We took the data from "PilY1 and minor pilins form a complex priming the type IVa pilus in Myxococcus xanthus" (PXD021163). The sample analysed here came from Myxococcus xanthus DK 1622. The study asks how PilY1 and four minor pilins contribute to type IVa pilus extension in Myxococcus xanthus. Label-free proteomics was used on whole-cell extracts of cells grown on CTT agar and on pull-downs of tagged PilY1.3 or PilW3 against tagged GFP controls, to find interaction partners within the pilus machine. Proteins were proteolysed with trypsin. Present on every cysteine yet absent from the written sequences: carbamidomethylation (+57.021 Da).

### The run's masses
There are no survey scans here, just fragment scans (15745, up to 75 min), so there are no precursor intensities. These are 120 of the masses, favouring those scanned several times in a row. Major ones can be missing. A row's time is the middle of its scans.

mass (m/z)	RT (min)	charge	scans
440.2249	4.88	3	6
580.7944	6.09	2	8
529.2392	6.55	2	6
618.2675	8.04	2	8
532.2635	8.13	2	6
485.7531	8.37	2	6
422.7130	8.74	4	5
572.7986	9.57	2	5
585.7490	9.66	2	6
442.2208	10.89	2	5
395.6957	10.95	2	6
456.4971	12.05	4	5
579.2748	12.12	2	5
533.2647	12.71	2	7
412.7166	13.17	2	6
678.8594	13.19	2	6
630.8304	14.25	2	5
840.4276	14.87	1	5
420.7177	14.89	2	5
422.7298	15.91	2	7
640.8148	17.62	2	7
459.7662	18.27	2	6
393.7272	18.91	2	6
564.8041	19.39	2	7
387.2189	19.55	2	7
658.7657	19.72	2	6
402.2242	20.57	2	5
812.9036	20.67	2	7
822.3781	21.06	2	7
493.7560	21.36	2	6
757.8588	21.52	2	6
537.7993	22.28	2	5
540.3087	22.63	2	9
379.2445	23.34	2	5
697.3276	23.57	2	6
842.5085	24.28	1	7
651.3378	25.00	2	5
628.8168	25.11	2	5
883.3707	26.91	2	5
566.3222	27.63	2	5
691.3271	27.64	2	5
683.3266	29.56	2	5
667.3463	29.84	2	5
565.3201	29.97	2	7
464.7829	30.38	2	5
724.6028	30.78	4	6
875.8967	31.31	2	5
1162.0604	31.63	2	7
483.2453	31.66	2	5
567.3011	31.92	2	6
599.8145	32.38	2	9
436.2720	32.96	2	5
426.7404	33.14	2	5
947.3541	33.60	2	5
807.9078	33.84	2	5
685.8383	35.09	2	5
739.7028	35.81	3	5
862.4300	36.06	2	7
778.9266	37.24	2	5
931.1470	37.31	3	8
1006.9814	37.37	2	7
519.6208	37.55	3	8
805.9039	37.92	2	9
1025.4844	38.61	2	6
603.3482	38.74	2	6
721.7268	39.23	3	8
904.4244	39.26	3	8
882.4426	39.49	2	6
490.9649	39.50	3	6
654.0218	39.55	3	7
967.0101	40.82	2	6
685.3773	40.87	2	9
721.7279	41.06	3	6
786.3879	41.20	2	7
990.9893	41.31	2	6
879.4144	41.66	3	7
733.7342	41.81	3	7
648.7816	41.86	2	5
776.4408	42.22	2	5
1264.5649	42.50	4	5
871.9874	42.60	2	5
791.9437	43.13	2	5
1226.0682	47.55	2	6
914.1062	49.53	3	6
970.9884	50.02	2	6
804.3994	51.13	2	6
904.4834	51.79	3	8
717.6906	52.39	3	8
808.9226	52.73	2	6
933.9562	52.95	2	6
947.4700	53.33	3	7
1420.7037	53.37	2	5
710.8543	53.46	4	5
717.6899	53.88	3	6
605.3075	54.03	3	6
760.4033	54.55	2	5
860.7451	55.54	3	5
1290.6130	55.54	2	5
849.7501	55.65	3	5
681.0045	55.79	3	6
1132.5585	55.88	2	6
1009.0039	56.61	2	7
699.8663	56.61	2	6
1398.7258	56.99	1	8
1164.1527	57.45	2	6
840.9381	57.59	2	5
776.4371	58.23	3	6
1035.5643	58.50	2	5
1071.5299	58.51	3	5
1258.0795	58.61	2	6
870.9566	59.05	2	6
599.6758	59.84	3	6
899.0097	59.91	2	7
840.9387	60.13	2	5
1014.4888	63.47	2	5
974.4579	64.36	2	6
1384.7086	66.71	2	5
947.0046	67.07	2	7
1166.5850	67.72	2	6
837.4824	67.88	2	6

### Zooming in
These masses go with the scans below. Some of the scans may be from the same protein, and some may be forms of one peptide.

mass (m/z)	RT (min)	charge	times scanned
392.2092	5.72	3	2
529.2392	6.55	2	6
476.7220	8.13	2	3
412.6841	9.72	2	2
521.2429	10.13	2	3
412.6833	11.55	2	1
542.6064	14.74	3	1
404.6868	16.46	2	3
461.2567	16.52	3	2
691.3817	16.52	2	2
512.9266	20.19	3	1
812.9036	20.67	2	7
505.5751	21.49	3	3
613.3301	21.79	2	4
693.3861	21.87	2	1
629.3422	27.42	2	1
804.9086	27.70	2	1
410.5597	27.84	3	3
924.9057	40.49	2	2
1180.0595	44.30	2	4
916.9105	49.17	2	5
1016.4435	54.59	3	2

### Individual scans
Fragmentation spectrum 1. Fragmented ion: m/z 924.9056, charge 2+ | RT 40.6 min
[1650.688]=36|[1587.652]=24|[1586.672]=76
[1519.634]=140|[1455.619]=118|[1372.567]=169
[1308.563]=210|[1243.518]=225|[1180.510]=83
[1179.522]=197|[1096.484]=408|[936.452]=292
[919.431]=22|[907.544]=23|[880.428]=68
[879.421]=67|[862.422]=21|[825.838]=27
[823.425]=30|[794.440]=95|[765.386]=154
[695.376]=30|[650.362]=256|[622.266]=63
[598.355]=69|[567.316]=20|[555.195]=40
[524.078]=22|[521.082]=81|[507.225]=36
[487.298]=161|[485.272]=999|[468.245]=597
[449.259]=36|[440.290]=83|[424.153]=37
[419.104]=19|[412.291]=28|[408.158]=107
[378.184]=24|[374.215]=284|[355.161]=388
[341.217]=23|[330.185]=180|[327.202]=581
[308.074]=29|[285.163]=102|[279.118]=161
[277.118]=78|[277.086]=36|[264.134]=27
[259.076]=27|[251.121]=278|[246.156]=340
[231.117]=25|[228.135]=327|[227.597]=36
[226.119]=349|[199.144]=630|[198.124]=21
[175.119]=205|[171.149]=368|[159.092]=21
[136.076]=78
Candidate: VVMFEM(ox)CGNDYLQAR, probability 99%
Source protein: SGNH/GDSL hydrolase family protein (MXAN_0133, Q1DG08)
Peak identities: 199.14: b2 | 1096.48: y9 | 171.15: a2 | 246.16: y2 | 936.45: y8 | 374.22: y3 | 251.12: internal MF-CO | 650.36: y5 | 1243.52: y10 | 1308.56: y11-CH4SO | 175.12: y1 | 1179.52: y10-CH4SO | 330.19: b3 | 1372.57: y11 | 279.12: internal MF | 487.30: y4 | 765.39: y6 | 1519.63: y12 | 408.16: internal MFE | 277.12: internal FE | 136.08: Y immonium | 1586.67: y13-CH4SO | 622.27: y10^2+ | 555.20: internal MFEM(ox) | 424.15: internal FEM(ox) | 277.09: internal EM(ox) | 507.23: internal VMFE | 308.07: internal M(ox)C | 825.84: y13^2+ | 259.08: internal EM(ox)-H2O | 231.12: internal VM | 378.18: internal VMF | 919.43: y8-NH3

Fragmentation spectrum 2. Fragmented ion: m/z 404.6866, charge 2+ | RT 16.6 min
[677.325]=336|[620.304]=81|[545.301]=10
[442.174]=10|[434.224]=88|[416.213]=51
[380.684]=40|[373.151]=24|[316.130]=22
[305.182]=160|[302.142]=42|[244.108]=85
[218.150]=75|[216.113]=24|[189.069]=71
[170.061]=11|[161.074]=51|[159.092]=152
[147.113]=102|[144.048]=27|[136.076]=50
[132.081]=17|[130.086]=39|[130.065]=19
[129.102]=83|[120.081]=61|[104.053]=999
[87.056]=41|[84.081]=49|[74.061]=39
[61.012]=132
Candidate: MGWESAK, probability 99%
Source protein: SGNH/GDSL hydrolase family protein (MXAN_0133, Q1DG08)
Peak identities: 104.05: M immonium | 677.33: y6 | 305.18: y3 | 159.09: W immonium | 147.11: y1 | 434.22: y4 | 244.11: internal GW | 129.10: y1-H2O | 620.30: y5 | 218.15: y2 | 189.07: b2 | 161.07: a2 | 416.21: y4-H2O | 84.08: K-NH3 immonium | 302.14: y5-NH3^2+ | 130.09: y1-NH3 | 373.15: internal GWE | 216.11: internal GW-CO | 316.13: internal WE

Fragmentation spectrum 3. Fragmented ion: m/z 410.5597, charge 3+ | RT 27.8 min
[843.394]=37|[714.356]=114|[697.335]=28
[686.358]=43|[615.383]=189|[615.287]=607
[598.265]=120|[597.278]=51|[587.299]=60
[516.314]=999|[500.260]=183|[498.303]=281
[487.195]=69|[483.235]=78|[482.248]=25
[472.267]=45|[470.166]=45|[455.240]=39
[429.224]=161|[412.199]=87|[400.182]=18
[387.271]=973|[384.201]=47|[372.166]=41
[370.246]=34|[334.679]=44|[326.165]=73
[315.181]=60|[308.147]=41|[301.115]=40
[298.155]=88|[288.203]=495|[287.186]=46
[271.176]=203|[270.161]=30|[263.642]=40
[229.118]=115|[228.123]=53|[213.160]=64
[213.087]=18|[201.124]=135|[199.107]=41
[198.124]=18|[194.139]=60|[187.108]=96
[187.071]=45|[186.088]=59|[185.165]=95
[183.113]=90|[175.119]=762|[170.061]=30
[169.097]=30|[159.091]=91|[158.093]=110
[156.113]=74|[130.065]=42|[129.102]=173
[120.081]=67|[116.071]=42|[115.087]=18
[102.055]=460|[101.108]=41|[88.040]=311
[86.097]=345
Candidate: KWNADVEVIR, probability 99%
Source protein: SGNH/GDSL hydrolase family protein (MXAN_0133, Q1DG08)
Peak identities: 516.31: y4 | 387.27: y3 | 175.12: y1 | 615.29: b5 | 288.20: y2 | 102.06: E immonium | 86.10: L/I immonium | 88.04: D immonium | 498.30: y4-H2O | 271.18: y2-NH3 | 615.38: y5 | 500.26: b4 | 429.22: b3 | 201.12: internal VE-CO | 598.27: b5-NH3 | 229.12: internal VE | 714.36: b6 | 158.09: b2^2+ | 185.17: internal VI-CO | 159.09: W immonium | 298.16: b2-NH3 | 412.20: b3-NH3 | 483.24: b4-NH3 | 487.20: internal WNAD | 213.16: internal VI | 194.14: y3^2+ | 315.18: b2 | 186.09: internal NA | 597.28: b5-H2O | 287.19: a2 | 187.07: internal AD | 472.27: a4 | 686.36: a6 | 101.11: a1 | 308.15: b5^2+ | 372.17: internal WNA | 301.12: internal NAD | 843.39: b7 | 370.25: y3-NH3 | 697.34: b6-NH3 | 482.25: b4-H2O | 400.18: internal NADV

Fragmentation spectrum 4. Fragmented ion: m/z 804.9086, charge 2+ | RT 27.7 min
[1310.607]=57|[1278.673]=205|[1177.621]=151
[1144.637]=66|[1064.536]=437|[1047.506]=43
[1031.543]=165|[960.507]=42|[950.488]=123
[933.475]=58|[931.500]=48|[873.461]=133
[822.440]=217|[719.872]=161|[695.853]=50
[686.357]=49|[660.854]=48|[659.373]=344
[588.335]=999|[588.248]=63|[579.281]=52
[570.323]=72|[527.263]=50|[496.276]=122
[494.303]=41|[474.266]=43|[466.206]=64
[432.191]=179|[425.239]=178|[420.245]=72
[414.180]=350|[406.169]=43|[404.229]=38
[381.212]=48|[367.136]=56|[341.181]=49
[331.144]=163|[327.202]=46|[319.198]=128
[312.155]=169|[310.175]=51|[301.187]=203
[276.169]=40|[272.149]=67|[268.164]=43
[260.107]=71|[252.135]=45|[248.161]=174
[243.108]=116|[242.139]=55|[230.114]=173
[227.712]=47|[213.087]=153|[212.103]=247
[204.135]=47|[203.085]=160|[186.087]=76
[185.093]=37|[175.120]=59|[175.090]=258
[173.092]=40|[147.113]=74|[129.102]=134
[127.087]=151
Candidate: AMQTINQYAPATATK, probability 99%
Source protein: SGNH/GDSL hydrolase family protein (MXAN_0133, Q1DG08)
Peak identities: 588.34: y6 | 1064.54: y10 | 414.18: b4-H2O | 659.37: y7 | 175.09: a2 | 212.10: internal QT-H2O | 822.44: y8 | 1278.67: y12 | 301.19: y3-H2O | 432.19: b4 | 248.16: y2 | 230.11: internal QT | 331.14: b3 | 203.09: b2 | 1177.62: y11 | 129.10: y1-H2O | 319.20: y3 | 950.49: y9 | 243.11: internal NQ | 147.11: y1 | 570.32: y6-H2O | 420.25: y4 | 260.11: internal MQ | 933.48: y9-NH3 | 527.26: b5-H2O | 341.18: internal APAT | 1047.51: y10-NH3 | 406.17: internal NQY | 173.09: internal AT

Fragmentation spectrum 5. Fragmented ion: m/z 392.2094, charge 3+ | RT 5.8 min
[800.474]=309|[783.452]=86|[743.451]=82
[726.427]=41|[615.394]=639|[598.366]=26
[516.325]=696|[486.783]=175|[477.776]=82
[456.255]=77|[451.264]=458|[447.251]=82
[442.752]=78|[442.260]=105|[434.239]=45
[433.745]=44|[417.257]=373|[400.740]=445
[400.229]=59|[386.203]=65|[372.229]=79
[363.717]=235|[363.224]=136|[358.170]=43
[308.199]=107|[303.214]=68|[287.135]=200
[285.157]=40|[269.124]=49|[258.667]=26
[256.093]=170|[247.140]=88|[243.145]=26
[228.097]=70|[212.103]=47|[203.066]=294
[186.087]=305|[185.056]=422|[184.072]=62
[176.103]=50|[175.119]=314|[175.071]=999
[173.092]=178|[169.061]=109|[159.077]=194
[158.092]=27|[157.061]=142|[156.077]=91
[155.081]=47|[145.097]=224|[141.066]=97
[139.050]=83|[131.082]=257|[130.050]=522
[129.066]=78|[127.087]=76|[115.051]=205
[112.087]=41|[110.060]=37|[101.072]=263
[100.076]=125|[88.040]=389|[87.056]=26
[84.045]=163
Candidate: DSATGQVVNKR, probability 99%
Source protein: SGNH/GDSL hydrolase family protein (MXAN_0133, Q1DG08)
Peak identities: 175.07: a2 | 516.33: y4 | 615.39: y5 | 451.26: y8^2+ | 400.74: y7^2+ | 185.06: b2-H2O | 88.04: a1 | 417.26: y3 | 175.12: y1 | 800.47: y7 | 186.09: internal GQ | 203.07: b2 | 101.07: Q immonium | 131.08: internal SA-CO | 363.72: y6-NH3^2+ | 145.10: internal AT-CO | 287.14: internal TGQ | 159.08: internal SA | 173.09: internal AT | 486.78: y9^2+ | 256.09: b3-H2O | 84.05: Q-NH3 immonium | 308.20: y5^2+ | 442.26: y8-H2O^2+ | 141.07: internal SA-H2O | 783.45: y7-NH3 | 743.45: y6 | 477.78: y9-H2O^2+ | 372.23: y6^2+ | 442.75: y8-NH3^2+ | 303.21: y2 | 386.20: precursor-H2O^3+ | 400.23: y3-NH3 | 269.12: internal TGQ-H2O | 155.08: internal AT-H2O | 358.17: internal ATGQ | 112.09: R-NH3 immonium | 726.43: y6-NH3 | 285.16: internal GQV | 158.09: y1-NH3 | 258.67: y4^2+ | 243.15: internal NK | 87.06: N immonium | 598.37: y5-NH3

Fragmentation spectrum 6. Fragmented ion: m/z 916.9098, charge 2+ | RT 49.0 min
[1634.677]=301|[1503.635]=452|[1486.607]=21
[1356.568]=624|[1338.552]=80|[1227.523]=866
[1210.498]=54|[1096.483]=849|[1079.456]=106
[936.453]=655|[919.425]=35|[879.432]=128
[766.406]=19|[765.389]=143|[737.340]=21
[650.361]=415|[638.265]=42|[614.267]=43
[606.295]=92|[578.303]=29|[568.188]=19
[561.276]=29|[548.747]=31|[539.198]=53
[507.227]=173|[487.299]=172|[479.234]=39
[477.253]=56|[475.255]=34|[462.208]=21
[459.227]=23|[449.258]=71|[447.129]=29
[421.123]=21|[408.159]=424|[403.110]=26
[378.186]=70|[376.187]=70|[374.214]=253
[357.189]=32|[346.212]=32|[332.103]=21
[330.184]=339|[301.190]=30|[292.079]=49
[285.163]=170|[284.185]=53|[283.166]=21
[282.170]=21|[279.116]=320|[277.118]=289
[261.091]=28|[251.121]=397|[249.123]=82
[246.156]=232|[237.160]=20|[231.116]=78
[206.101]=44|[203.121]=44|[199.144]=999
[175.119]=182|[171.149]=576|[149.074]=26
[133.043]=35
Against scan 1, this peptide measures about 15.99 Da lighter. The peaks in common include scan 1's y1, y2, y3, y4, y5, y6, y8 and y9. Moved by the same mass, divided by the ion's charge: scan 1's y10 to 1227.52, y10^2+ to 614.27, y11 to 1356.57, y12 to 1503.64.
Candidate: VVMFEMCGNDYLQAR, probability 99%
Source protein: SGNH/GDSL hydrolase family protein (MXAN_0133, Q1DG08)
Peak identities: 199.14: b2 | 1227.52: y10 | 1096.48: y9 | 936.45: y8 | 1356.57: y11 | 171.15: a2 | 1503.64: y12 | 408.16: internal MFE | 650.36: y5 | 251.12: internal MF-CO | 330.18: b3 | 279.12: internal MF | 1634.68: y13 | 277.12: internal FE | 374.21: y3 | 246.16: y2 | 175.12: y1 | 507.23: internal VMFE | 487.30: y4 | 765.39: y6 | 879.43: y7 | 1079.46: y9-NH3 | 606.30: b5 | 249.12: internal FE-CO | 1338.55: y11-H2O | 231.12: internal VM | 449.26: a4 | 378.19: internal VMF | 477.25: b4 | 1210.50: y10-NH3 | 539.20: internal MFEM | 292.08: internal MC | 203.12: internal VM-CO | 614.27: y10^2+ | 133.04: C(cam) immonium | 919.43: y8-NH3 | 357.19: y3-NH3 | 548.75: y9^2+ | 447.13: internal CGND | 578.30: a5 | 261.09: internal EM | 403.11: internal EMC-H2O | 421.12: internal EMC | 332.10: internal CGN | 1486.61: y12-NH3 | 737.34: b6 | 568.19: internal FEMC

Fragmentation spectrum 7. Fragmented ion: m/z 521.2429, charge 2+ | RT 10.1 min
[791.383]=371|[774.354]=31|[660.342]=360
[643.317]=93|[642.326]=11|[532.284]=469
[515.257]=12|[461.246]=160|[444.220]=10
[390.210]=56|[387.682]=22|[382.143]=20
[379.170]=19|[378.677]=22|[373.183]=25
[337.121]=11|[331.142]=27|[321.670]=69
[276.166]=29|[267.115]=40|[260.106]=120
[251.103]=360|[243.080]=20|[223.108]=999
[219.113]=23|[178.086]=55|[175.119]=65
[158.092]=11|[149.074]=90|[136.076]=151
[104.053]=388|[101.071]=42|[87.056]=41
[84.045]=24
Candidate: SYMQAANTR, probability 99%
Source protein: SGNH/GDSL hydrolase family protein (MXAN_0133, Q1DG08)
Peak identities: 223.11: a2 | 532.28: y5 | 104.05: M immonium | 791.38: y7 | 660.34: y6 | 251.10: b2 | 461.25: y4 | 136.08: Y immonium | 260.11: internal MQ | 643.32: y6-NH3 | 321.67: y6-H2O^2+ | 175.12: y1 | 390.21: y3 | 101.07: Q immonium | 87.06: N immonium | 774.35: y7-NH3 | 276.17: y2 | 331.14: internal MQA | 373.18: y3-NH3 | 84.05: Q-NH3 immonium | 387.68: y7-NH3^2+ | 382.14: b3 | 515.26: y5-NH3 | 642.33: y6-H2O | 158.09: y1-NH3 | 444.22: y4-NH3

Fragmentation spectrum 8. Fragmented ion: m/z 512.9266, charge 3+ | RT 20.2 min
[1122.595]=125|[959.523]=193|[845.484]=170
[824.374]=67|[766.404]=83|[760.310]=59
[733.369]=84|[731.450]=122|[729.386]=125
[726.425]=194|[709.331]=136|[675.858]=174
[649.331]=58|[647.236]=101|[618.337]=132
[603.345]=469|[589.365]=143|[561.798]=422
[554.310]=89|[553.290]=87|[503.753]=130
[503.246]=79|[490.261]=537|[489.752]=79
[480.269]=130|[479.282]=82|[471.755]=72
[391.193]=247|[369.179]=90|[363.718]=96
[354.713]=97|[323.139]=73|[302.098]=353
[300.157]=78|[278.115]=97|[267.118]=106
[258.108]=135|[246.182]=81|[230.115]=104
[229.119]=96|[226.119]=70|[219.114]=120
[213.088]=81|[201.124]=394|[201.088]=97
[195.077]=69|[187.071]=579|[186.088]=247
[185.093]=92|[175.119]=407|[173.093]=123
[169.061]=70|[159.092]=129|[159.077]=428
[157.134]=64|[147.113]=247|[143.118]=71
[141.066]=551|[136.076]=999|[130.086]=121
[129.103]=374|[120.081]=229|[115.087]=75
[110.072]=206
Candidate: ADDIYNNKIVSER, probability 99%
Source protein: SGNH/GDSL hydrolase family protein (MXAN_0133, Q1DG08)
Peak identities: 136.08: Y immonium | 187.07: b2 | 490.26: y4 | 603.35: y5 | 159.08: a2 | 561.80: y9^2+ | 175.12: y1 | 201.12: internal DI-CO | 302.10: b3 | 391.19: y3 | 959.52: y8 | 675.86: y11^2+ | 845.48: y7 | 618.34: y10^2+ | 480.27: y8^2+ | 1122.60: y9 | 731.45: y6 | 278.12: internal YN | 229.12: internal DI | 553.29: y9-NH3^2+ | 733.37: y12^2+ | 471.76: y8-NH3^2+ | 169.06: b2-H2O

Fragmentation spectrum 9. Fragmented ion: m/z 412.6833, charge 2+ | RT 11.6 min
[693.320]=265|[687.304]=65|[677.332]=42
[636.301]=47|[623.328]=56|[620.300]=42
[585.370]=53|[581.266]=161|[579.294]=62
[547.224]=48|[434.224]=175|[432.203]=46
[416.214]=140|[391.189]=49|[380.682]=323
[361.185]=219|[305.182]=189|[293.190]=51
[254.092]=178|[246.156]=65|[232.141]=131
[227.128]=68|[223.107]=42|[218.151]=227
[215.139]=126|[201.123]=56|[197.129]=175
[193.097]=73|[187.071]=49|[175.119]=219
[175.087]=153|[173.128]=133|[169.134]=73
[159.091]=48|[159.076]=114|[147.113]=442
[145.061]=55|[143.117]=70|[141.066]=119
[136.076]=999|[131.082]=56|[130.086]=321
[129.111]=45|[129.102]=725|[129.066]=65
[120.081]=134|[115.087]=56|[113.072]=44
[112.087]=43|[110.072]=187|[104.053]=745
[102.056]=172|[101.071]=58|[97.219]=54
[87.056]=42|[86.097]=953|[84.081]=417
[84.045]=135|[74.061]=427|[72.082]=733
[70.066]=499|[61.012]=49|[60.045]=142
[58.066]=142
Relative to scan 2, this peptide measures about 15.99 Da heavier. Shared peaks include scan 2's y1, y2, y3, y4, y5 and y6.
Candidate: M(ox)GWESAK, probability 95%
Source protein: SGNH/GDSL hydrolase family protein (MXAN_0133, Q1DG08)
Peak identities: 104.05: M immonium | 129.10: y1-H2O | 147.11: y1 | 84.08: K-NH3 immonium | 380.68: precursor-CH4SO^2+ | 130.09: y1-NH3 | 218.15: y2 | 305.18: y3 | 434.22: y4 | 102.06: E immonium | 60.05: S immonium | 416.21: y4-H2O | 84.05: E-H2O immonium | 141.07: b2-CH4SO | 201.12: y2-NH3 | 159.09: W immonium | 677.33: y6 | 620.30: y5

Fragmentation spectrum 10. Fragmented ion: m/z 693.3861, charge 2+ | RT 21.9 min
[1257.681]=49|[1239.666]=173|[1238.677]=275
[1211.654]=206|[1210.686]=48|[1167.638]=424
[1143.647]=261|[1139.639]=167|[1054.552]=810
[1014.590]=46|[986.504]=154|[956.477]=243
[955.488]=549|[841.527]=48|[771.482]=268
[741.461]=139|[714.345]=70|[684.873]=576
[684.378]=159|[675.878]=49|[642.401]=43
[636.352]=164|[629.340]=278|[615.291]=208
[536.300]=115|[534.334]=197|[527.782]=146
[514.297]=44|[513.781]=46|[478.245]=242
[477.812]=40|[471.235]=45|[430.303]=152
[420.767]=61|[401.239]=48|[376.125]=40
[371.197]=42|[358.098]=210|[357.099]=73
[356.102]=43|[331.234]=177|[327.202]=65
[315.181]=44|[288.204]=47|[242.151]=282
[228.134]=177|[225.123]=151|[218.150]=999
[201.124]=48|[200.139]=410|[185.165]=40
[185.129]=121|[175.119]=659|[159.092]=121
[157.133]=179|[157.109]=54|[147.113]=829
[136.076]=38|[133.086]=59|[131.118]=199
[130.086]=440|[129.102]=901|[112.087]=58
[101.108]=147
Compared with scan 3, this peptide measures about 156.10 Da heavier. The peaks in common include that scan's b2, b5 and y1. Shifted by that mass: that scan's y5 to 771.48 (y6 here).
Candidate: KWNADVEVIRR, probability 99%
Source protein: SGNH/GDSL hydrolase family protein (MXAN_0133, Q1DG08)
Peak identities: 1054.55: y9-NH3 | 175.12: y1 | 684.87: precursor-NH3^2+ | 629.34: y10^2+ | 771.48: y6 | 615.29: b5 | 1211.65: b10 | 1239.67: y10-H2O | 684.38: precursor-H2O^2+ | 101.11: a1 | 527.78: y9-NH3^2+ | 159.09: W immonium | 536.30: y9^2+ | 112.09: R-NH3 immonium | 157.11: y1-H2O | 1257.68: y10 | 315.18: b2
Likely also present: IQEAIREDVIAK [z=2] - 147.11: y1 | 218.15: y2 | 242.15: b2 | 331.23: y3 | 430.30: y4 | 955.49: b8 | 1014.59: y9 | 1167.64: b10 | 1238.68: b11

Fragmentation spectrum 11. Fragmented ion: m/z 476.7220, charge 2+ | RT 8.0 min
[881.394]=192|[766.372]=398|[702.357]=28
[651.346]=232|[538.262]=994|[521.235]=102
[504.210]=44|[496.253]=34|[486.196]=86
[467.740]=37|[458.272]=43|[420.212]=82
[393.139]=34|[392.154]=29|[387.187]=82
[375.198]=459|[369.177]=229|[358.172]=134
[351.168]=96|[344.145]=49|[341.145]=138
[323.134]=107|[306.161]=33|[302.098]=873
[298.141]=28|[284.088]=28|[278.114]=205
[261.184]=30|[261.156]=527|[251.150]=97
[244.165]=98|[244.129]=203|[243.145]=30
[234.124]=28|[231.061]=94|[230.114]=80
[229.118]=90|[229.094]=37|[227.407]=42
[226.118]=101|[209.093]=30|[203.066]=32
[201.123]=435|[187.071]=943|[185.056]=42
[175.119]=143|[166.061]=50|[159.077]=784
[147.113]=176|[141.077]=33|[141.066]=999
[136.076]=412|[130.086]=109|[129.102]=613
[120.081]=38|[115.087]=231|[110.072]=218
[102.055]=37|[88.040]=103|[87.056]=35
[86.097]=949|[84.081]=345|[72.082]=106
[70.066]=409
Relative to scan 8, the neutral mass is about 584.33 Da lighter. The peaks in common include scan 8's b2 and b3. Shifted by that mass: that scan's y7 to 261.16 (y2 here), y8 to 375.20 (y3 here), y9 to 538.26 (y4 here).
Candidate: ADDIYNNK, probability 99%
Source protein: SGNH/GDSL hydrolase family protein (MXAN_0133, Q1DG08)
Peak identities: 538.26: y4 | 86.10: L/I immonium | 187.07: b2 | 302.10: b3 | 159.08: a2 | 129.10: y1-H2O | 261.16: y2 | 375.20: y3 | 201.12: internal DI-CO | 136.08: Y immonium | 766.37: y6 | 84.08: K-NH3 immonium | 651.35: y5 | 278.11: internal YN | 244.13: y2-NH3 | 881.39: y7 | 147.11: y1 | 358.17: y3-NH3 | 130.09: y1-NH3 | 88.04: D immonium | 521.24: y4-NH3 | 231.06: internal DD | 229.12: internal DI | 344.15: internal DDI | 229.09: internal NN | 87.06: N immonium | 203.07: internal DD-CO | 243.15: y2-H2O | 392.15: internal YNN | 284.09: b3-H2O

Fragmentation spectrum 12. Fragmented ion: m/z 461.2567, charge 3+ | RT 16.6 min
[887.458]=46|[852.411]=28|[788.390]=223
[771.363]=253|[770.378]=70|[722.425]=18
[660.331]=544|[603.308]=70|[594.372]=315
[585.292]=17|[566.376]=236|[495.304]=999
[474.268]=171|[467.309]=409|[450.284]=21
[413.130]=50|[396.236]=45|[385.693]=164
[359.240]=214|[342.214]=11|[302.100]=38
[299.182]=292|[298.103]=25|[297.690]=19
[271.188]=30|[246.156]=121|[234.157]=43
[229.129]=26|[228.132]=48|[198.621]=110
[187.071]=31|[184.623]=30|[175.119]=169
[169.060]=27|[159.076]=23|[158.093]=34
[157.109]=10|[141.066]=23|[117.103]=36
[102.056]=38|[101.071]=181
Candidate: RAAPVVQGEDLAR, probability 99%
Source protein: SGNH/GDSL hydrolase family protein (MXAN_0133, Q1DG08)
Peak identities: 495.30: b5 | 660.33: y6 | 467.31: a5 | 594.37: b6 | 299.18: b3 | 771.36: y7-NH3 | 566.38: a6 | 788.39: y7 | 359.24: y3 | 101.07: Q immonium | 474.27: y4 | 175.12: y1 | 385.69: y7-H2O^2+ | 246.16: y2 | 198.62: b4^2+ | 770.38: y7-H2O | 603.31: y5 | 228.13: internal VQ | 887.46: y8 | 396.24: b4 | 302.10: internal GED | 102.06: E immonium | 158.09: y1-NH3 | 187.07: internal GE | 271.19: a3 | 169.06: internal GE-H2O | 229.13: y2-NH3 | 159.08: internal GE-CO | 297.69: b6^2+ | 722.43: b7 | 342.21: y3-NH3 | 157.11: y1-H2O

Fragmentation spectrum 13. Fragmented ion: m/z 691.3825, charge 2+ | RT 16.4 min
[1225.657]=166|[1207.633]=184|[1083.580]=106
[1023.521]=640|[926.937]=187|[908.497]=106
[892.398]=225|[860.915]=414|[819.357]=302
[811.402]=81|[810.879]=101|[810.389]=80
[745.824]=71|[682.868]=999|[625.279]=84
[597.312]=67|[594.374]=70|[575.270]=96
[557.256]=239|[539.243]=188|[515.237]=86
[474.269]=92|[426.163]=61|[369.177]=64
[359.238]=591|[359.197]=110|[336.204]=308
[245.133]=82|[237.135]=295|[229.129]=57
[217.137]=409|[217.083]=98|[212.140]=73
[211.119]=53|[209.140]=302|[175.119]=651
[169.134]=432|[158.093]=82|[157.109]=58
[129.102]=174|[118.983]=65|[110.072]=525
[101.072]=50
Same neutral mass as scan 12, at another charge and at about the same time. Shared peaks include scan 12's b6, y1, y3 and y4.
Candidate: RAAPVVQGEDLAR, probability 99%
Source protein: SGNH/GDSL hydrolase family protein (MXAN_0133, Q1DG08)
Peak identities: 682.87: precursor-NH3^2+ | 175.12: y1 | 1023.52: b10 | 359.24: y3 | 1207.63: b12 | 1225.66: y12 | 908.50: b9 | 1083.58: y10 | 474.27: y4 | 158.09: y1-NH3 | 594.37: b6 | 157.11: y1-H2O | 229.13: y2-NH3 | 211.12: b2-NH3 | 101.07: Q immonium

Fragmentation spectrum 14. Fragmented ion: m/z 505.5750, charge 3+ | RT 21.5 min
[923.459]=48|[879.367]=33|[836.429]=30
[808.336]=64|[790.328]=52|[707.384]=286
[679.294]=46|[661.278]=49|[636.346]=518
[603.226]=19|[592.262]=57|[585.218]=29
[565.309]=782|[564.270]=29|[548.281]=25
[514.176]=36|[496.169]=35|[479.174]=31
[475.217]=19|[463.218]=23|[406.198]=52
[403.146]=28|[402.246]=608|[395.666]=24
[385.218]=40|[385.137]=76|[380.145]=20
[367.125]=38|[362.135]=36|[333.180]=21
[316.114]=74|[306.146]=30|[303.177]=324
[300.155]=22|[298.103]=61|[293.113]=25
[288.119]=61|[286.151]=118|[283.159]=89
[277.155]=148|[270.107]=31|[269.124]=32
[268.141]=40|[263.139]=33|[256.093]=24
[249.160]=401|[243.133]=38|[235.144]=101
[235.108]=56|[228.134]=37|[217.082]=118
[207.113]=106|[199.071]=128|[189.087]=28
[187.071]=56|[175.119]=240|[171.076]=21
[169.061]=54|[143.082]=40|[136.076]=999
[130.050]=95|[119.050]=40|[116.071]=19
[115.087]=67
Candidate: YIEGESEAAYVQR, probability 99%
Source protein: SGNH/GDSL hydrolase family protein (MXAN_0133, Q1DG08)
Peak identities: 136.08: Y immonium | 565.31: y4 | 402.25: y3 | 636.35: y5 | 249.16: a2 | 303.18: y2 | 707.38: y6 | 175.12: y1 | 277.16: b2 | 199.07: internal ES-H2O | 217.08: internal ES | 286.15: y2-NH3 | 207.11: internal AY-CO | 235.14: internal YV-CO | 283.16: y4^2+ | 316.11: internal EGE | 115.09: internal AA-CO | 808.34: b7 | 298.10: internal EGE-H2O | 288.12: internal SEA | 592.26: b5 | 235.11: internal AY | 187.07: internal EG | 169.06: internal EG-H2O | 406.20: b3 | 790.33: b7-H2O | 661.28: b6-H2O | 923.46: y8 | 679.29: b6 | 143.08: internal AA | 385.22: y3-NH3 | 243.13: internal IE | 228.13: internal VQ | 263.14: internal YV | 879.37: b8 | 270.11: internal SEA-H2O | 306.15: internal AAY | 836.43: y7 | 564.27: a5 | 189.09: internal ES-CO | 403.15: internal EGES | 548.28: y4-NH3 | 463.22: b4 | 300.16: internal IEG

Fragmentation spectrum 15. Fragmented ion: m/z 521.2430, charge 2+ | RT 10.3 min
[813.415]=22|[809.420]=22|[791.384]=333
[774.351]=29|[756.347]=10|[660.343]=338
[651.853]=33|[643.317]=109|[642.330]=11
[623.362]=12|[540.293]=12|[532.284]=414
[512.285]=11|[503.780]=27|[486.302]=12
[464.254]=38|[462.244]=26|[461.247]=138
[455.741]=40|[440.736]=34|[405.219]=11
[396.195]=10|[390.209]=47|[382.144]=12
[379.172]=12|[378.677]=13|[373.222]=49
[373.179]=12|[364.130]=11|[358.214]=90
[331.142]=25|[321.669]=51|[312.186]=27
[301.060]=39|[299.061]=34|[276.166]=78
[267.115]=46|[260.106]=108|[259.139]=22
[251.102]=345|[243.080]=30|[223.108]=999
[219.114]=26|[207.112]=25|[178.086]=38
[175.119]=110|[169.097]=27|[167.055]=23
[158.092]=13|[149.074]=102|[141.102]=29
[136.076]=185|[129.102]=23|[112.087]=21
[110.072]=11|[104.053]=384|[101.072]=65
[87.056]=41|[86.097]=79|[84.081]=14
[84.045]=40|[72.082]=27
The same precursor as scan 7 and at about the same time. Recurring here: scan 7's b3, y1, y2, y3, y4, y5, y6 and y7.
Candidate: SYMQAANTR, probability 99%
Source protein: SGNH/GDSL hydrolase family protein (MXAN_0133, Q1DG08)
Peak identities: 223.11: a2 | 532.28: y5 | 104.05: M immonium | 251.10: b2 | 660.34: y6 | 791.38: y7 | 136.08: Y immonium | 461.25: y4 | 175.12: y1 | 643.32: y6-NH3 | 260.11: internal MQ | 276.17: y2 | 101.07: Q immonium | 321.67: y6-H2O^2+ | 390.21: y3 | 87.06: N immonium | 84.05: Q-NH3 immonium | 774.35: y7-NH3 | 331.14: internal MQA | 259.14: y2-NH3 | 112.09: R-NH3 immonium | 158.09: y1-NH3 | 373.18: y3-NH3 | 382.14: b3 | 642.33: y6-H2O | 364.13: b3-H2O | 396.20: y7^2+

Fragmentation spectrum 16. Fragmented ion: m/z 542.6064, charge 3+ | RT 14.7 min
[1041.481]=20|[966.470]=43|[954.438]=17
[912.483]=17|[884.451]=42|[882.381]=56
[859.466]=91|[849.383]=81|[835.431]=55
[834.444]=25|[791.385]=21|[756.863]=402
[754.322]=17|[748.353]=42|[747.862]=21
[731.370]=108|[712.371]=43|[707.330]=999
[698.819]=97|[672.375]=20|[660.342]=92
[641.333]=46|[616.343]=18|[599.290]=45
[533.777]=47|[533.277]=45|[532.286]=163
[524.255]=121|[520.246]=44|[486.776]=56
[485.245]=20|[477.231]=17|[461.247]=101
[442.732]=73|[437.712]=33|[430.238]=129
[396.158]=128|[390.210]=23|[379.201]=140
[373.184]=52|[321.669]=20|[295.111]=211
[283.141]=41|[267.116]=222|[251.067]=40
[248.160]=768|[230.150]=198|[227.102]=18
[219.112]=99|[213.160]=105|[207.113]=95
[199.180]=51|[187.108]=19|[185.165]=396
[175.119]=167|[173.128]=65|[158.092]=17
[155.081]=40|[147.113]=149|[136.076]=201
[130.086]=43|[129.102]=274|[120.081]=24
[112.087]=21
Relative to scan 15, this peptide measures about 584.33 Da heavier. Recurring here: scan 15's y1, y3, y4, y5, y6 and y7. Moved by the same mass: scan 15's b2 to 835.43 (b7 here), b3 to 966.47 (b8 here).
Candidate: IVSERSYMQAANTR, probability 99%
Source protein: SGNH/GDSL hydrolase family protein (MXAN_0133, Q1DG08)
Peak identities: 707.33: y12^2+ | 756.86: y13^2+ | 185.17: a2 | 267.12: internal YM-CO | 295.11: internal YM | 136.08: Y immonium | 175.12: y1 | 532.29: y5 | 213.16: b2 | 461.25: y4 | 698.82: y12-NH3^2+ | 660.34: y6 | 835.43: b7 | 373.18: y3-NH3 | 599.29: y10^2+ | 966.47: b8 | 748.35: y13-NH3^2+ | 390.21: y3 | 747.86: y13-H2O^2+ | 112.09: R-NH3 immonium | 791.39: y7 | 672.38: b6 | 1041.48: y9 | 321.67: y6-H2O^2+ | 187.11: internal VS | 954.44: y8 | 158.09: y1-NH3

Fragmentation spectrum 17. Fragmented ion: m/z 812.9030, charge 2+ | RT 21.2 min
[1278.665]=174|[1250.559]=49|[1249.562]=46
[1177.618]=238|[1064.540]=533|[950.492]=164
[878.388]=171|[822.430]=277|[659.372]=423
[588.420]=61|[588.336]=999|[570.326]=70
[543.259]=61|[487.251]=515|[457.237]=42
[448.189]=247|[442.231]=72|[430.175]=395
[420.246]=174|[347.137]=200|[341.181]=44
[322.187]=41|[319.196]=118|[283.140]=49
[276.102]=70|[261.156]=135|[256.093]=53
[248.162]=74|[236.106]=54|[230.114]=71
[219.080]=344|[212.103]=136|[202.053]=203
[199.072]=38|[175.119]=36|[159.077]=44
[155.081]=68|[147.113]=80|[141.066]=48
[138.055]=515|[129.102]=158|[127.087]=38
Relative to scan 4, this peptide measures about 15.99 Da heavier. Recurring here: that scan's y4, y6, y7, y8, y9, y10, y11 and y12. Moved by the same mass: that scan's b2 to 219.08, b3 to 347.14, b4 to 448.19.
Candidate: AM(ox)QTINQYAPATATK, probability 99%
Source protein: SGNH/GDSL hydrolase family protein (MXAN_0133, Q1DG08)
Peak identities: 588.34: y6 | 1064.54: y10 | 659.37: y7 | 430.18: b4-H2O | 219.08: b2 | 822.43: y8 | 448.19: b4 | 1177.62: y11 | 347.14: b3 | 420.25: y4 | 1278.67: y12 | 950.49: y9 | 129.10: y1-H2O | 212.10: internal QT-H2O | 319.20: y3 | 147.11: y1 | 248.16: y2 | 442.23: internal PATAT | 230.11: internal QT | 570.33: y6-H2O | 276.10: internal M(ox)Q | 155.08: b2-CH4SO | 543.26: b5-H2O | 283.14: b3-CH4SO | 341.18: internal APAT | 457.24: internal QTIN

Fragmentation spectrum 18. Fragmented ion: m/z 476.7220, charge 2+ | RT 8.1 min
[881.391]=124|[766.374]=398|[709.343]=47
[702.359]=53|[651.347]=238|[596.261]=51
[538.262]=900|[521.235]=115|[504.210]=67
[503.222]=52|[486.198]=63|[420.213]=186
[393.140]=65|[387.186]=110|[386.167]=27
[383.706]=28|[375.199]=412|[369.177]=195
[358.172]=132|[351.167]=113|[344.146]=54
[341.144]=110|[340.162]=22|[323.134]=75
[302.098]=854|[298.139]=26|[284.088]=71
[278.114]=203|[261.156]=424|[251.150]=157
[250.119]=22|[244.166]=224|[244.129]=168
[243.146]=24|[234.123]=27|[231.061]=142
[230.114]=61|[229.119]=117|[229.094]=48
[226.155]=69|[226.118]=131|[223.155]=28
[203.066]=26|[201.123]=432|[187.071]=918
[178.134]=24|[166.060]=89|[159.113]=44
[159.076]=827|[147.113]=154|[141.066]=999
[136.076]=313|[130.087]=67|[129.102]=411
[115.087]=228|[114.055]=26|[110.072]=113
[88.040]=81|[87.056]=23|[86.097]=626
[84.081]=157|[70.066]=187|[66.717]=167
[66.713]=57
The same precursor as scan 11 and at about the same time. Shared peaks include scan 11's b2, b3, y1, y2, y3, y4, y5 and y6.
Candidate: ADDIYNNK, probability 99%
Source protein: SGNH/GDSL hydrolase family protein (MXAN_0133, Q1DG08)
Peak identities: 187.07: b2 | 538.26: y4 | 302.10: b3 | 159.08: a2 | 86.10: L/I immonium | 201.12: internal DI-CO | 261.16: y2 | 375.20: y3 | 129.10: y1-H2O | 766.37: y6 | 136.08: Y immonium | 651.35: y5 | 278.11: internal YN | 244.13: y2-NH3 | 84.08: K-NH3 immonium | 147.11: y1 | 231.06: internal DD | 358.17: y3-NH3 | 229.12: internal DI | 521.24: y4-NH3 | 88.04: D immonium | 284.09: b3-H2O | 130.09: y1-NH3 | 344.15: internal DDI | 229.09: internal NN | 203.07: internal DD-CO | 243.15: y2-H2O | 87.06: N immonium | 250.12: internal YN-CO

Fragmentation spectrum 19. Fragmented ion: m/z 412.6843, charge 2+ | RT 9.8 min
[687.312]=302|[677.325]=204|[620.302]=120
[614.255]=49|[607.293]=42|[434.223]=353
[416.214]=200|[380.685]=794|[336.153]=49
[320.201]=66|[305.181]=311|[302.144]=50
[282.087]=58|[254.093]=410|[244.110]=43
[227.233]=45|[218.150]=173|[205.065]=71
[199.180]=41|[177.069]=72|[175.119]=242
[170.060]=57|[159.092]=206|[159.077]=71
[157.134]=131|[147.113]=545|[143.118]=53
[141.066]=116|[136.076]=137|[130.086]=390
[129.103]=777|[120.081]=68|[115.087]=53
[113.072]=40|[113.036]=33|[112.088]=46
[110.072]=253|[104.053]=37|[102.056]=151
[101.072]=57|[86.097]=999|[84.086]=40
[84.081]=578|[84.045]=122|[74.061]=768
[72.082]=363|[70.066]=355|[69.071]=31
Same precursor as scan 9, but 2 min earlier. Shared peaks include that scan's y1, y2, y3, y4, y5 and y6.
Candidate: M(ox)GWESAK, probability 99%
Source protein: SGNH/GDSL hydrolase family protein (MXAN_0133, Q1DG08)
Peak identities: 380.69: precursor-CH4SO^2+ | 129.10: y1-H2O | 84.08: K-NH3 immonium | 147.11: y1 | 130.09: y1-NH3 | 434.22: y4 | 305.18: y3 | 159.09: W immonium | 677.33: y6 | 416.21: y4-H2O | 218.15: y2 | 102.06: E immonium | 84.05: E-H2O immonium | 620.30: y5 | 141.07: b2-CH4SO | 177.07: a2 | 205.07: b2 | 302.14: y5-NH3^2+ | 614.26: b6-CH4SO | 104.05: M immonium

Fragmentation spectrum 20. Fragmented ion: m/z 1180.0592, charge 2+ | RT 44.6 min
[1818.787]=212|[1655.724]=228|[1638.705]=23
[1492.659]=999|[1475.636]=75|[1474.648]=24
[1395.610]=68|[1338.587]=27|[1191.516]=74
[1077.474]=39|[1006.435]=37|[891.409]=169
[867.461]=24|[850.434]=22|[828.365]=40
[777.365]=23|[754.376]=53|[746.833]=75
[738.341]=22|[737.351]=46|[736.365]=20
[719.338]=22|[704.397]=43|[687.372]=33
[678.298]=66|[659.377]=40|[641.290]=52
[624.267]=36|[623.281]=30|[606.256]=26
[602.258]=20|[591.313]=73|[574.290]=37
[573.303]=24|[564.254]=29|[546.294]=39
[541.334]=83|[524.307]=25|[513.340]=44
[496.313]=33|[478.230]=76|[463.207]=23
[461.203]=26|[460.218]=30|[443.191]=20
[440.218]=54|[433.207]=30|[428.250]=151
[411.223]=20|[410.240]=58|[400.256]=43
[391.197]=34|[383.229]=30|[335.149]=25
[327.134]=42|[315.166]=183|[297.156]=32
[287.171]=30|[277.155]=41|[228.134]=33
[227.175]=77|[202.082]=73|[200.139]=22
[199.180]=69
Candidate: IISNIYYPGFNADNVNTQCR, probability 99%
Source protein: SGNH/GDSL hydrolase family protein (MXAN_0133, Q1DG08)
Peak identities: 1492.66: y13 | 1655.72: y14 | 1818.79: y15 | 315.17: internal ISN | 891.41: y7 | 428.25: b4 | 541.33: b5 | 227.18: b2 | 478.23: internal SNIY | 746.83: y13^2+ | 1475.64: y13-NH3 | 1191.52: y10 | 202.08: internal SN | 199.18: a2 | 1395.61: y12 | 678.30: y5 | 410.24: b4-H2O | 440.22: internal IYY | 513.34: a5 | 704.40: b6 | 400.26: a4 | 327.13: internal YY | 277.16: internal IY | 828.37: y14^2+ | 1077.47: y9 | 1006.44: y8 | 391.20: internal NIY | 228.13: internal NI | 687.37: b6-NH3 | 297.16: internal ISN-H2O | 564.25: y4 | 1338.59: y11 | 335.15: y2 | 524.31: b5-NH3 | 1474.65: y13-H2O | 867.46: b7 | 463.21: y3 | 1638.71: y14-NH3 | 777.37: y6 | 850.43: b7-NH3 | 200.14: internal NI-CO | 602.26: internal PGFNAD | 443.19: internal DNVN | 411.22: b4-NH3

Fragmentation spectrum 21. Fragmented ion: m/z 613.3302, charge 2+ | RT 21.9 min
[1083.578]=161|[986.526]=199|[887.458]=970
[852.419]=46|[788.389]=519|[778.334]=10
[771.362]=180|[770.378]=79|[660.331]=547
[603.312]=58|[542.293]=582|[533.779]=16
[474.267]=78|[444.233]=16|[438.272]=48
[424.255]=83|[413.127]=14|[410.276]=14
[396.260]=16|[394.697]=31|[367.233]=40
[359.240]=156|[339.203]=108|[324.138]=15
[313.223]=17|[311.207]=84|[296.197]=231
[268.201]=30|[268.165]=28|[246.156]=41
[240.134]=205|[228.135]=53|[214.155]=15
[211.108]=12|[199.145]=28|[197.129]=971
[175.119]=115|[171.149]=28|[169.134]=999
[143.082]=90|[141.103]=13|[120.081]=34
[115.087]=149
Against scan 12, this peptide measures about 156.10 Da lighter. Shared peaks include that scan's y1, y2, y3, y4, y5, y6, y7 and y8. Moved by the same mass: that scan's b3 to 143.08 (b2 here), b4 to 240.13 (b3 here), b5 to 339.20 (b4 here), b6 to 438.27 (b5 here).
Candidate: AAPVVQGEDLAR, probability 99%
Source protein: SGNH/GDSL hydrolase family protein (MXAN_0133, Q1DG08)
Peak identities: 169.13: internal PV-CO | 197.13: internal PV | 887.46: y8 | 542.29: y10^2+ | 660.33: y6 | 788.39: y7 | 296.20: internal PVV | 240.13: b3 | 986.53: y9 | 771.36: y7-NH3 | 1083.58: y10 | 359.24: y3 | 115.09: a2 | 175.12: y1 | 339.20: b4 | 143.08: b2 | 311.21: a4 | 424.26: internal PVVQ | 770.38: y7-H2O | 474.27: y4 | 603.31: y5 | 228.14: internal VQ | 438.27: b5 | 246.16: y2 | 367.23: internal APVV | 394.70: y7^2+ | 199.15: internal VV | 268.17: internal APV | 171.15: internal VV-CO | 444.23: y8^2+ | 533.78: y10-NH3^2+ | 410.28: a5

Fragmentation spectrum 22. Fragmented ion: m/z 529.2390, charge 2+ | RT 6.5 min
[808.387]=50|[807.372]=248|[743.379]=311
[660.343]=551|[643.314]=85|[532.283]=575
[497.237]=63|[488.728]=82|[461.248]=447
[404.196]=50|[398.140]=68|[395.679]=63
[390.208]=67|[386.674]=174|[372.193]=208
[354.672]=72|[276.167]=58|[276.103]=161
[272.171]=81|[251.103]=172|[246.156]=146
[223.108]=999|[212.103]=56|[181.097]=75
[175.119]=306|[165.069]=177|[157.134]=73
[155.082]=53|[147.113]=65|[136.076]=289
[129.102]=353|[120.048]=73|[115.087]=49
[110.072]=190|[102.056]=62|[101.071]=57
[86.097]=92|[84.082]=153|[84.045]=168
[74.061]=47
Against scan 15, the neutral mass is about 15.99 Da heavier. The peaks in common include scan 15's b2, y1, y2, y3, y4, y5 and y6. Moved by the same mass, divided by the ion's charge: that scan's b3 to 398.14, y7 to 807.37, y7^2+ to 404.20.
Candidate: SYM(ox)QAANTR, probability 99%
Source protein: SGNH/GDSL hydrolase family protein (MXAN_0133, Q1DG08)
Peak identities: 223.11: a2 | 532.28: y5 | 660.34: y6 | 461.25: y4 | 743.38: y7-CH4SO | 175.12: y1 | 136.08: Y immonium | 807.37: y7 | 372.19: y7-CH4SO^2+ | 251.10: b2 | 84.05: Q-NH3 immonium | 276.10: internal M(ox)Q | 643.31: y6-NH3 | 398.14: b3 | 390.21: y3 | 497.24: precursor-CH4SO^2+ | 395.68: y7-NH3^2+ | 276.17: y2 | 101.07: Q immonium | 404.20: y7^2+ | 74.06: T immonium

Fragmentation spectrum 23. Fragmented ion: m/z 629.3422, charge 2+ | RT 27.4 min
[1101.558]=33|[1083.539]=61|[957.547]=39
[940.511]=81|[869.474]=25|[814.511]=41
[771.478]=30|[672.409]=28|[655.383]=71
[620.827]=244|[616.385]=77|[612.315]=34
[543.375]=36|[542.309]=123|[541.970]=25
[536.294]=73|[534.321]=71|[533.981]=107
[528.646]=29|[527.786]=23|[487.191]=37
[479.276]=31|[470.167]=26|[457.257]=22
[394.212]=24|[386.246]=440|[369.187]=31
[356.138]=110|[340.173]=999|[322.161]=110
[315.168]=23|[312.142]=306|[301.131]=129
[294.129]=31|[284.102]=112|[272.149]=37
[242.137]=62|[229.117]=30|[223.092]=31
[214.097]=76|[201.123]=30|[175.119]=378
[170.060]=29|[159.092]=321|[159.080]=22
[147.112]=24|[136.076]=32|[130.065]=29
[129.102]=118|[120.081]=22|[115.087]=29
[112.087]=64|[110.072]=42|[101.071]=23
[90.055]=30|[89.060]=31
Compared with scan 10, the neutral mass is about 128.09 Da lighter. The peaks in common include that scan's y1, y6 and y9^2+. Moved by the same mass: that scan's b5 to 487.19 (b4 here).
Candidate: WNADVEVIRR, probability 90%
Source protein: SGNH/GDSL hydrolase family protein (MXAN_0133, Q1DG08)
Peak identities: 386.25: y6^2+ | 175.12: y1 | 159.09: W immonium | 620.83: precursor-NH3^2+ | 301.13: b2 | 284.10: b2-NH3 | 940.51: y8-NH3 | 536.29: y9^2+ | 655.38: y5-NH3 | 112.09: R-NH3 immonium | 1083.54: b9 | 957.55: y8 | 487.19: b4 | 543.38: y4 | 479.28: y8^2+ | 201.12: internal VE-CO | 771.48: y6 | 229.12: internal VE | 672.41: y5 | 470.17: b4-NH3 | 869.47: y7-NH3 | 527.79: y9-NH3^2+

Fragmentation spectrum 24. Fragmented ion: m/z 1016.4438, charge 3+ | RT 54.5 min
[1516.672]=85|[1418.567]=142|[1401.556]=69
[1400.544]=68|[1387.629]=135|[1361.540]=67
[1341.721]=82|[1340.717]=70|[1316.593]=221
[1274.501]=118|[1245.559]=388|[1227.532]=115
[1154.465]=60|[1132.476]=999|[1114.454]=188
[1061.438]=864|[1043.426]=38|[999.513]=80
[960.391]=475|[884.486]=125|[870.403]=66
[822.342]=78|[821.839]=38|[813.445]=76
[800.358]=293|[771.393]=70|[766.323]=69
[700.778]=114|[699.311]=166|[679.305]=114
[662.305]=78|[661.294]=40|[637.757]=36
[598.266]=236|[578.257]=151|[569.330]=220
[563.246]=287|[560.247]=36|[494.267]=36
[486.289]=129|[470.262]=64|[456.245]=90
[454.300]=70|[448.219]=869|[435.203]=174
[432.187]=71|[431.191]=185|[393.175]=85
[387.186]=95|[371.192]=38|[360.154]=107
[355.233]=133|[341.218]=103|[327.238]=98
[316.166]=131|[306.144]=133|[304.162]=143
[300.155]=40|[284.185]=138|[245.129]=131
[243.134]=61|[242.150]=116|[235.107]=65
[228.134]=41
Candidate: SAFSGQTGTCNYSGLEAALATCTTYMER, probability 99%
Source protein: SGNH/GDSL hydrolase family protein (MXAN_0133, Q1DG08)
Peak identities: 1132.48: y9 | 1061.44: y8 | 960.39: y7 | 1245.56: y10 | 800.36: y6 | 598.27: y4 | 1316.59: y11 | 1114.45: y9-H2O | 435.20: y3 | 699.31: y5 | 578.26: b6 | 304.16: y2 | 1418.57: b14 | 1387.63: y12 | 306.14: b3 | 1274.50: b12 | 679.31: b7 | 387.19: internal SGLE | 1516.67: y13 | 393.18: b4 | 432.19: b5-H2O | 1401.56: b14-H2O iso1 | 1400.54: b14-H2O | 1361.54: b13 | 235.11: internal FS | 243.13: internal LE | 300.16: internal GLE | 661.29: b7-H2O | 371.19: internal GLEA | 1043.43: y8-H2O | 560.25: b6-H2O

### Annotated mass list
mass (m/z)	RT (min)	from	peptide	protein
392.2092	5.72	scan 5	DSATGQVVNKR	SGNH/GDSL hydrolase family protein (Q1DG08)
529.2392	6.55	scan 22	SYM(ox)QAANTR	SGNH/GDSL hydrolase family protein (Q1DG08)
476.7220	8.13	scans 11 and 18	ADDIYNNK	SGNH/GDSL hydrolase family protein (Q1DG08)
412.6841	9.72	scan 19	M(ox)GWESAK	SGNH/GDSL hydrolase family protein (Q1DG08)
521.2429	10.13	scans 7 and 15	SYMQAANTR	SGNH/GDSL hydrolase family protein (Q1DG08)
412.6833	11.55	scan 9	M(ox)GWESAK	SGNH/GDSL hydrolase family protein (Q1DG08)
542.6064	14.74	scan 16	IVSERSYMQAANTR	SGNH/GDSL hydrolase family protein (Q1DG08)
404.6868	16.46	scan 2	MGWESAK	SGNH/GDSL hydrolase family protein (Q1DG08)
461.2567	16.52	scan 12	RAAPVVQGEDLAR	SGNH/GDSL hydrolase family protein (Q1DG08)
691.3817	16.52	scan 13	RAAPVVQGEDLAR	SGNH/GDSL hydrolase family protein (Q1DG08)
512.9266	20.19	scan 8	ADDIYNNKIVSER	SGNH/GDSL hydrolase family protein (Q1DG08)
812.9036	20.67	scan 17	AM(ox)QTINQYAPATATK	SGNH/GDSL hydrolase family protein (Q1DG08)
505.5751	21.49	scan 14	YIEGESEAAYVQR	SGNH/GDSL hydrolase family protein (Q1DG08)
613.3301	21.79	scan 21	AAPVVQGEDLAR	SGNH/GDSL hydrolase family protein (Q1DG08)
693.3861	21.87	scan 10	KWNADVEVIRR	SGNH/GDSL hydrolase family protein (Q1DG08)
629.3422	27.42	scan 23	WNADVEVIRR	SGNH/GDSL hydrolase family protein (Q1DG08)
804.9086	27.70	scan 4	AMQTINQYAPATATK	SGNH/GDSL hydrolase family protein (Q1DG08)
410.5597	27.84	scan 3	KWNADVEVIR	SGNH/GDSL hydrolase family protein (Q1DG08)
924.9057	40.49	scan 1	VVMFEM(ox)CGNDYLQAR	SGNH/GDSL hydrolase family protein (Q1DG08)
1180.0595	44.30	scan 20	IISNIYYPGFNADNVNTQCR	SGNH/GDSL hydrolase family protein (Q1DG08)
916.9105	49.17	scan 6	VVMFEMCGNDYLQAR	SGNH/GDSL hydrolase family protein (Q1DG08)
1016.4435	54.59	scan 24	SAFSGQTGTCNYSGLEAALATCTTYMER	SGNH/GDSL hydrolase family protein (Q1DG08)

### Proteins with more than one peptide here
- Scans 1, 2, 3, 4, 5, 6, 7, 8, 9, 10, 11, 12, 13, 14, 15, 16, 17, 18, 19, 20, 21, 22, 23 and 24: 16 peptides of SGNH/GDSL hydrolase family protein (MXAN_0133, Q1DG08). These scans cover residues 70-93, 100-210, 262-274 and 338-344 of its 350 residues.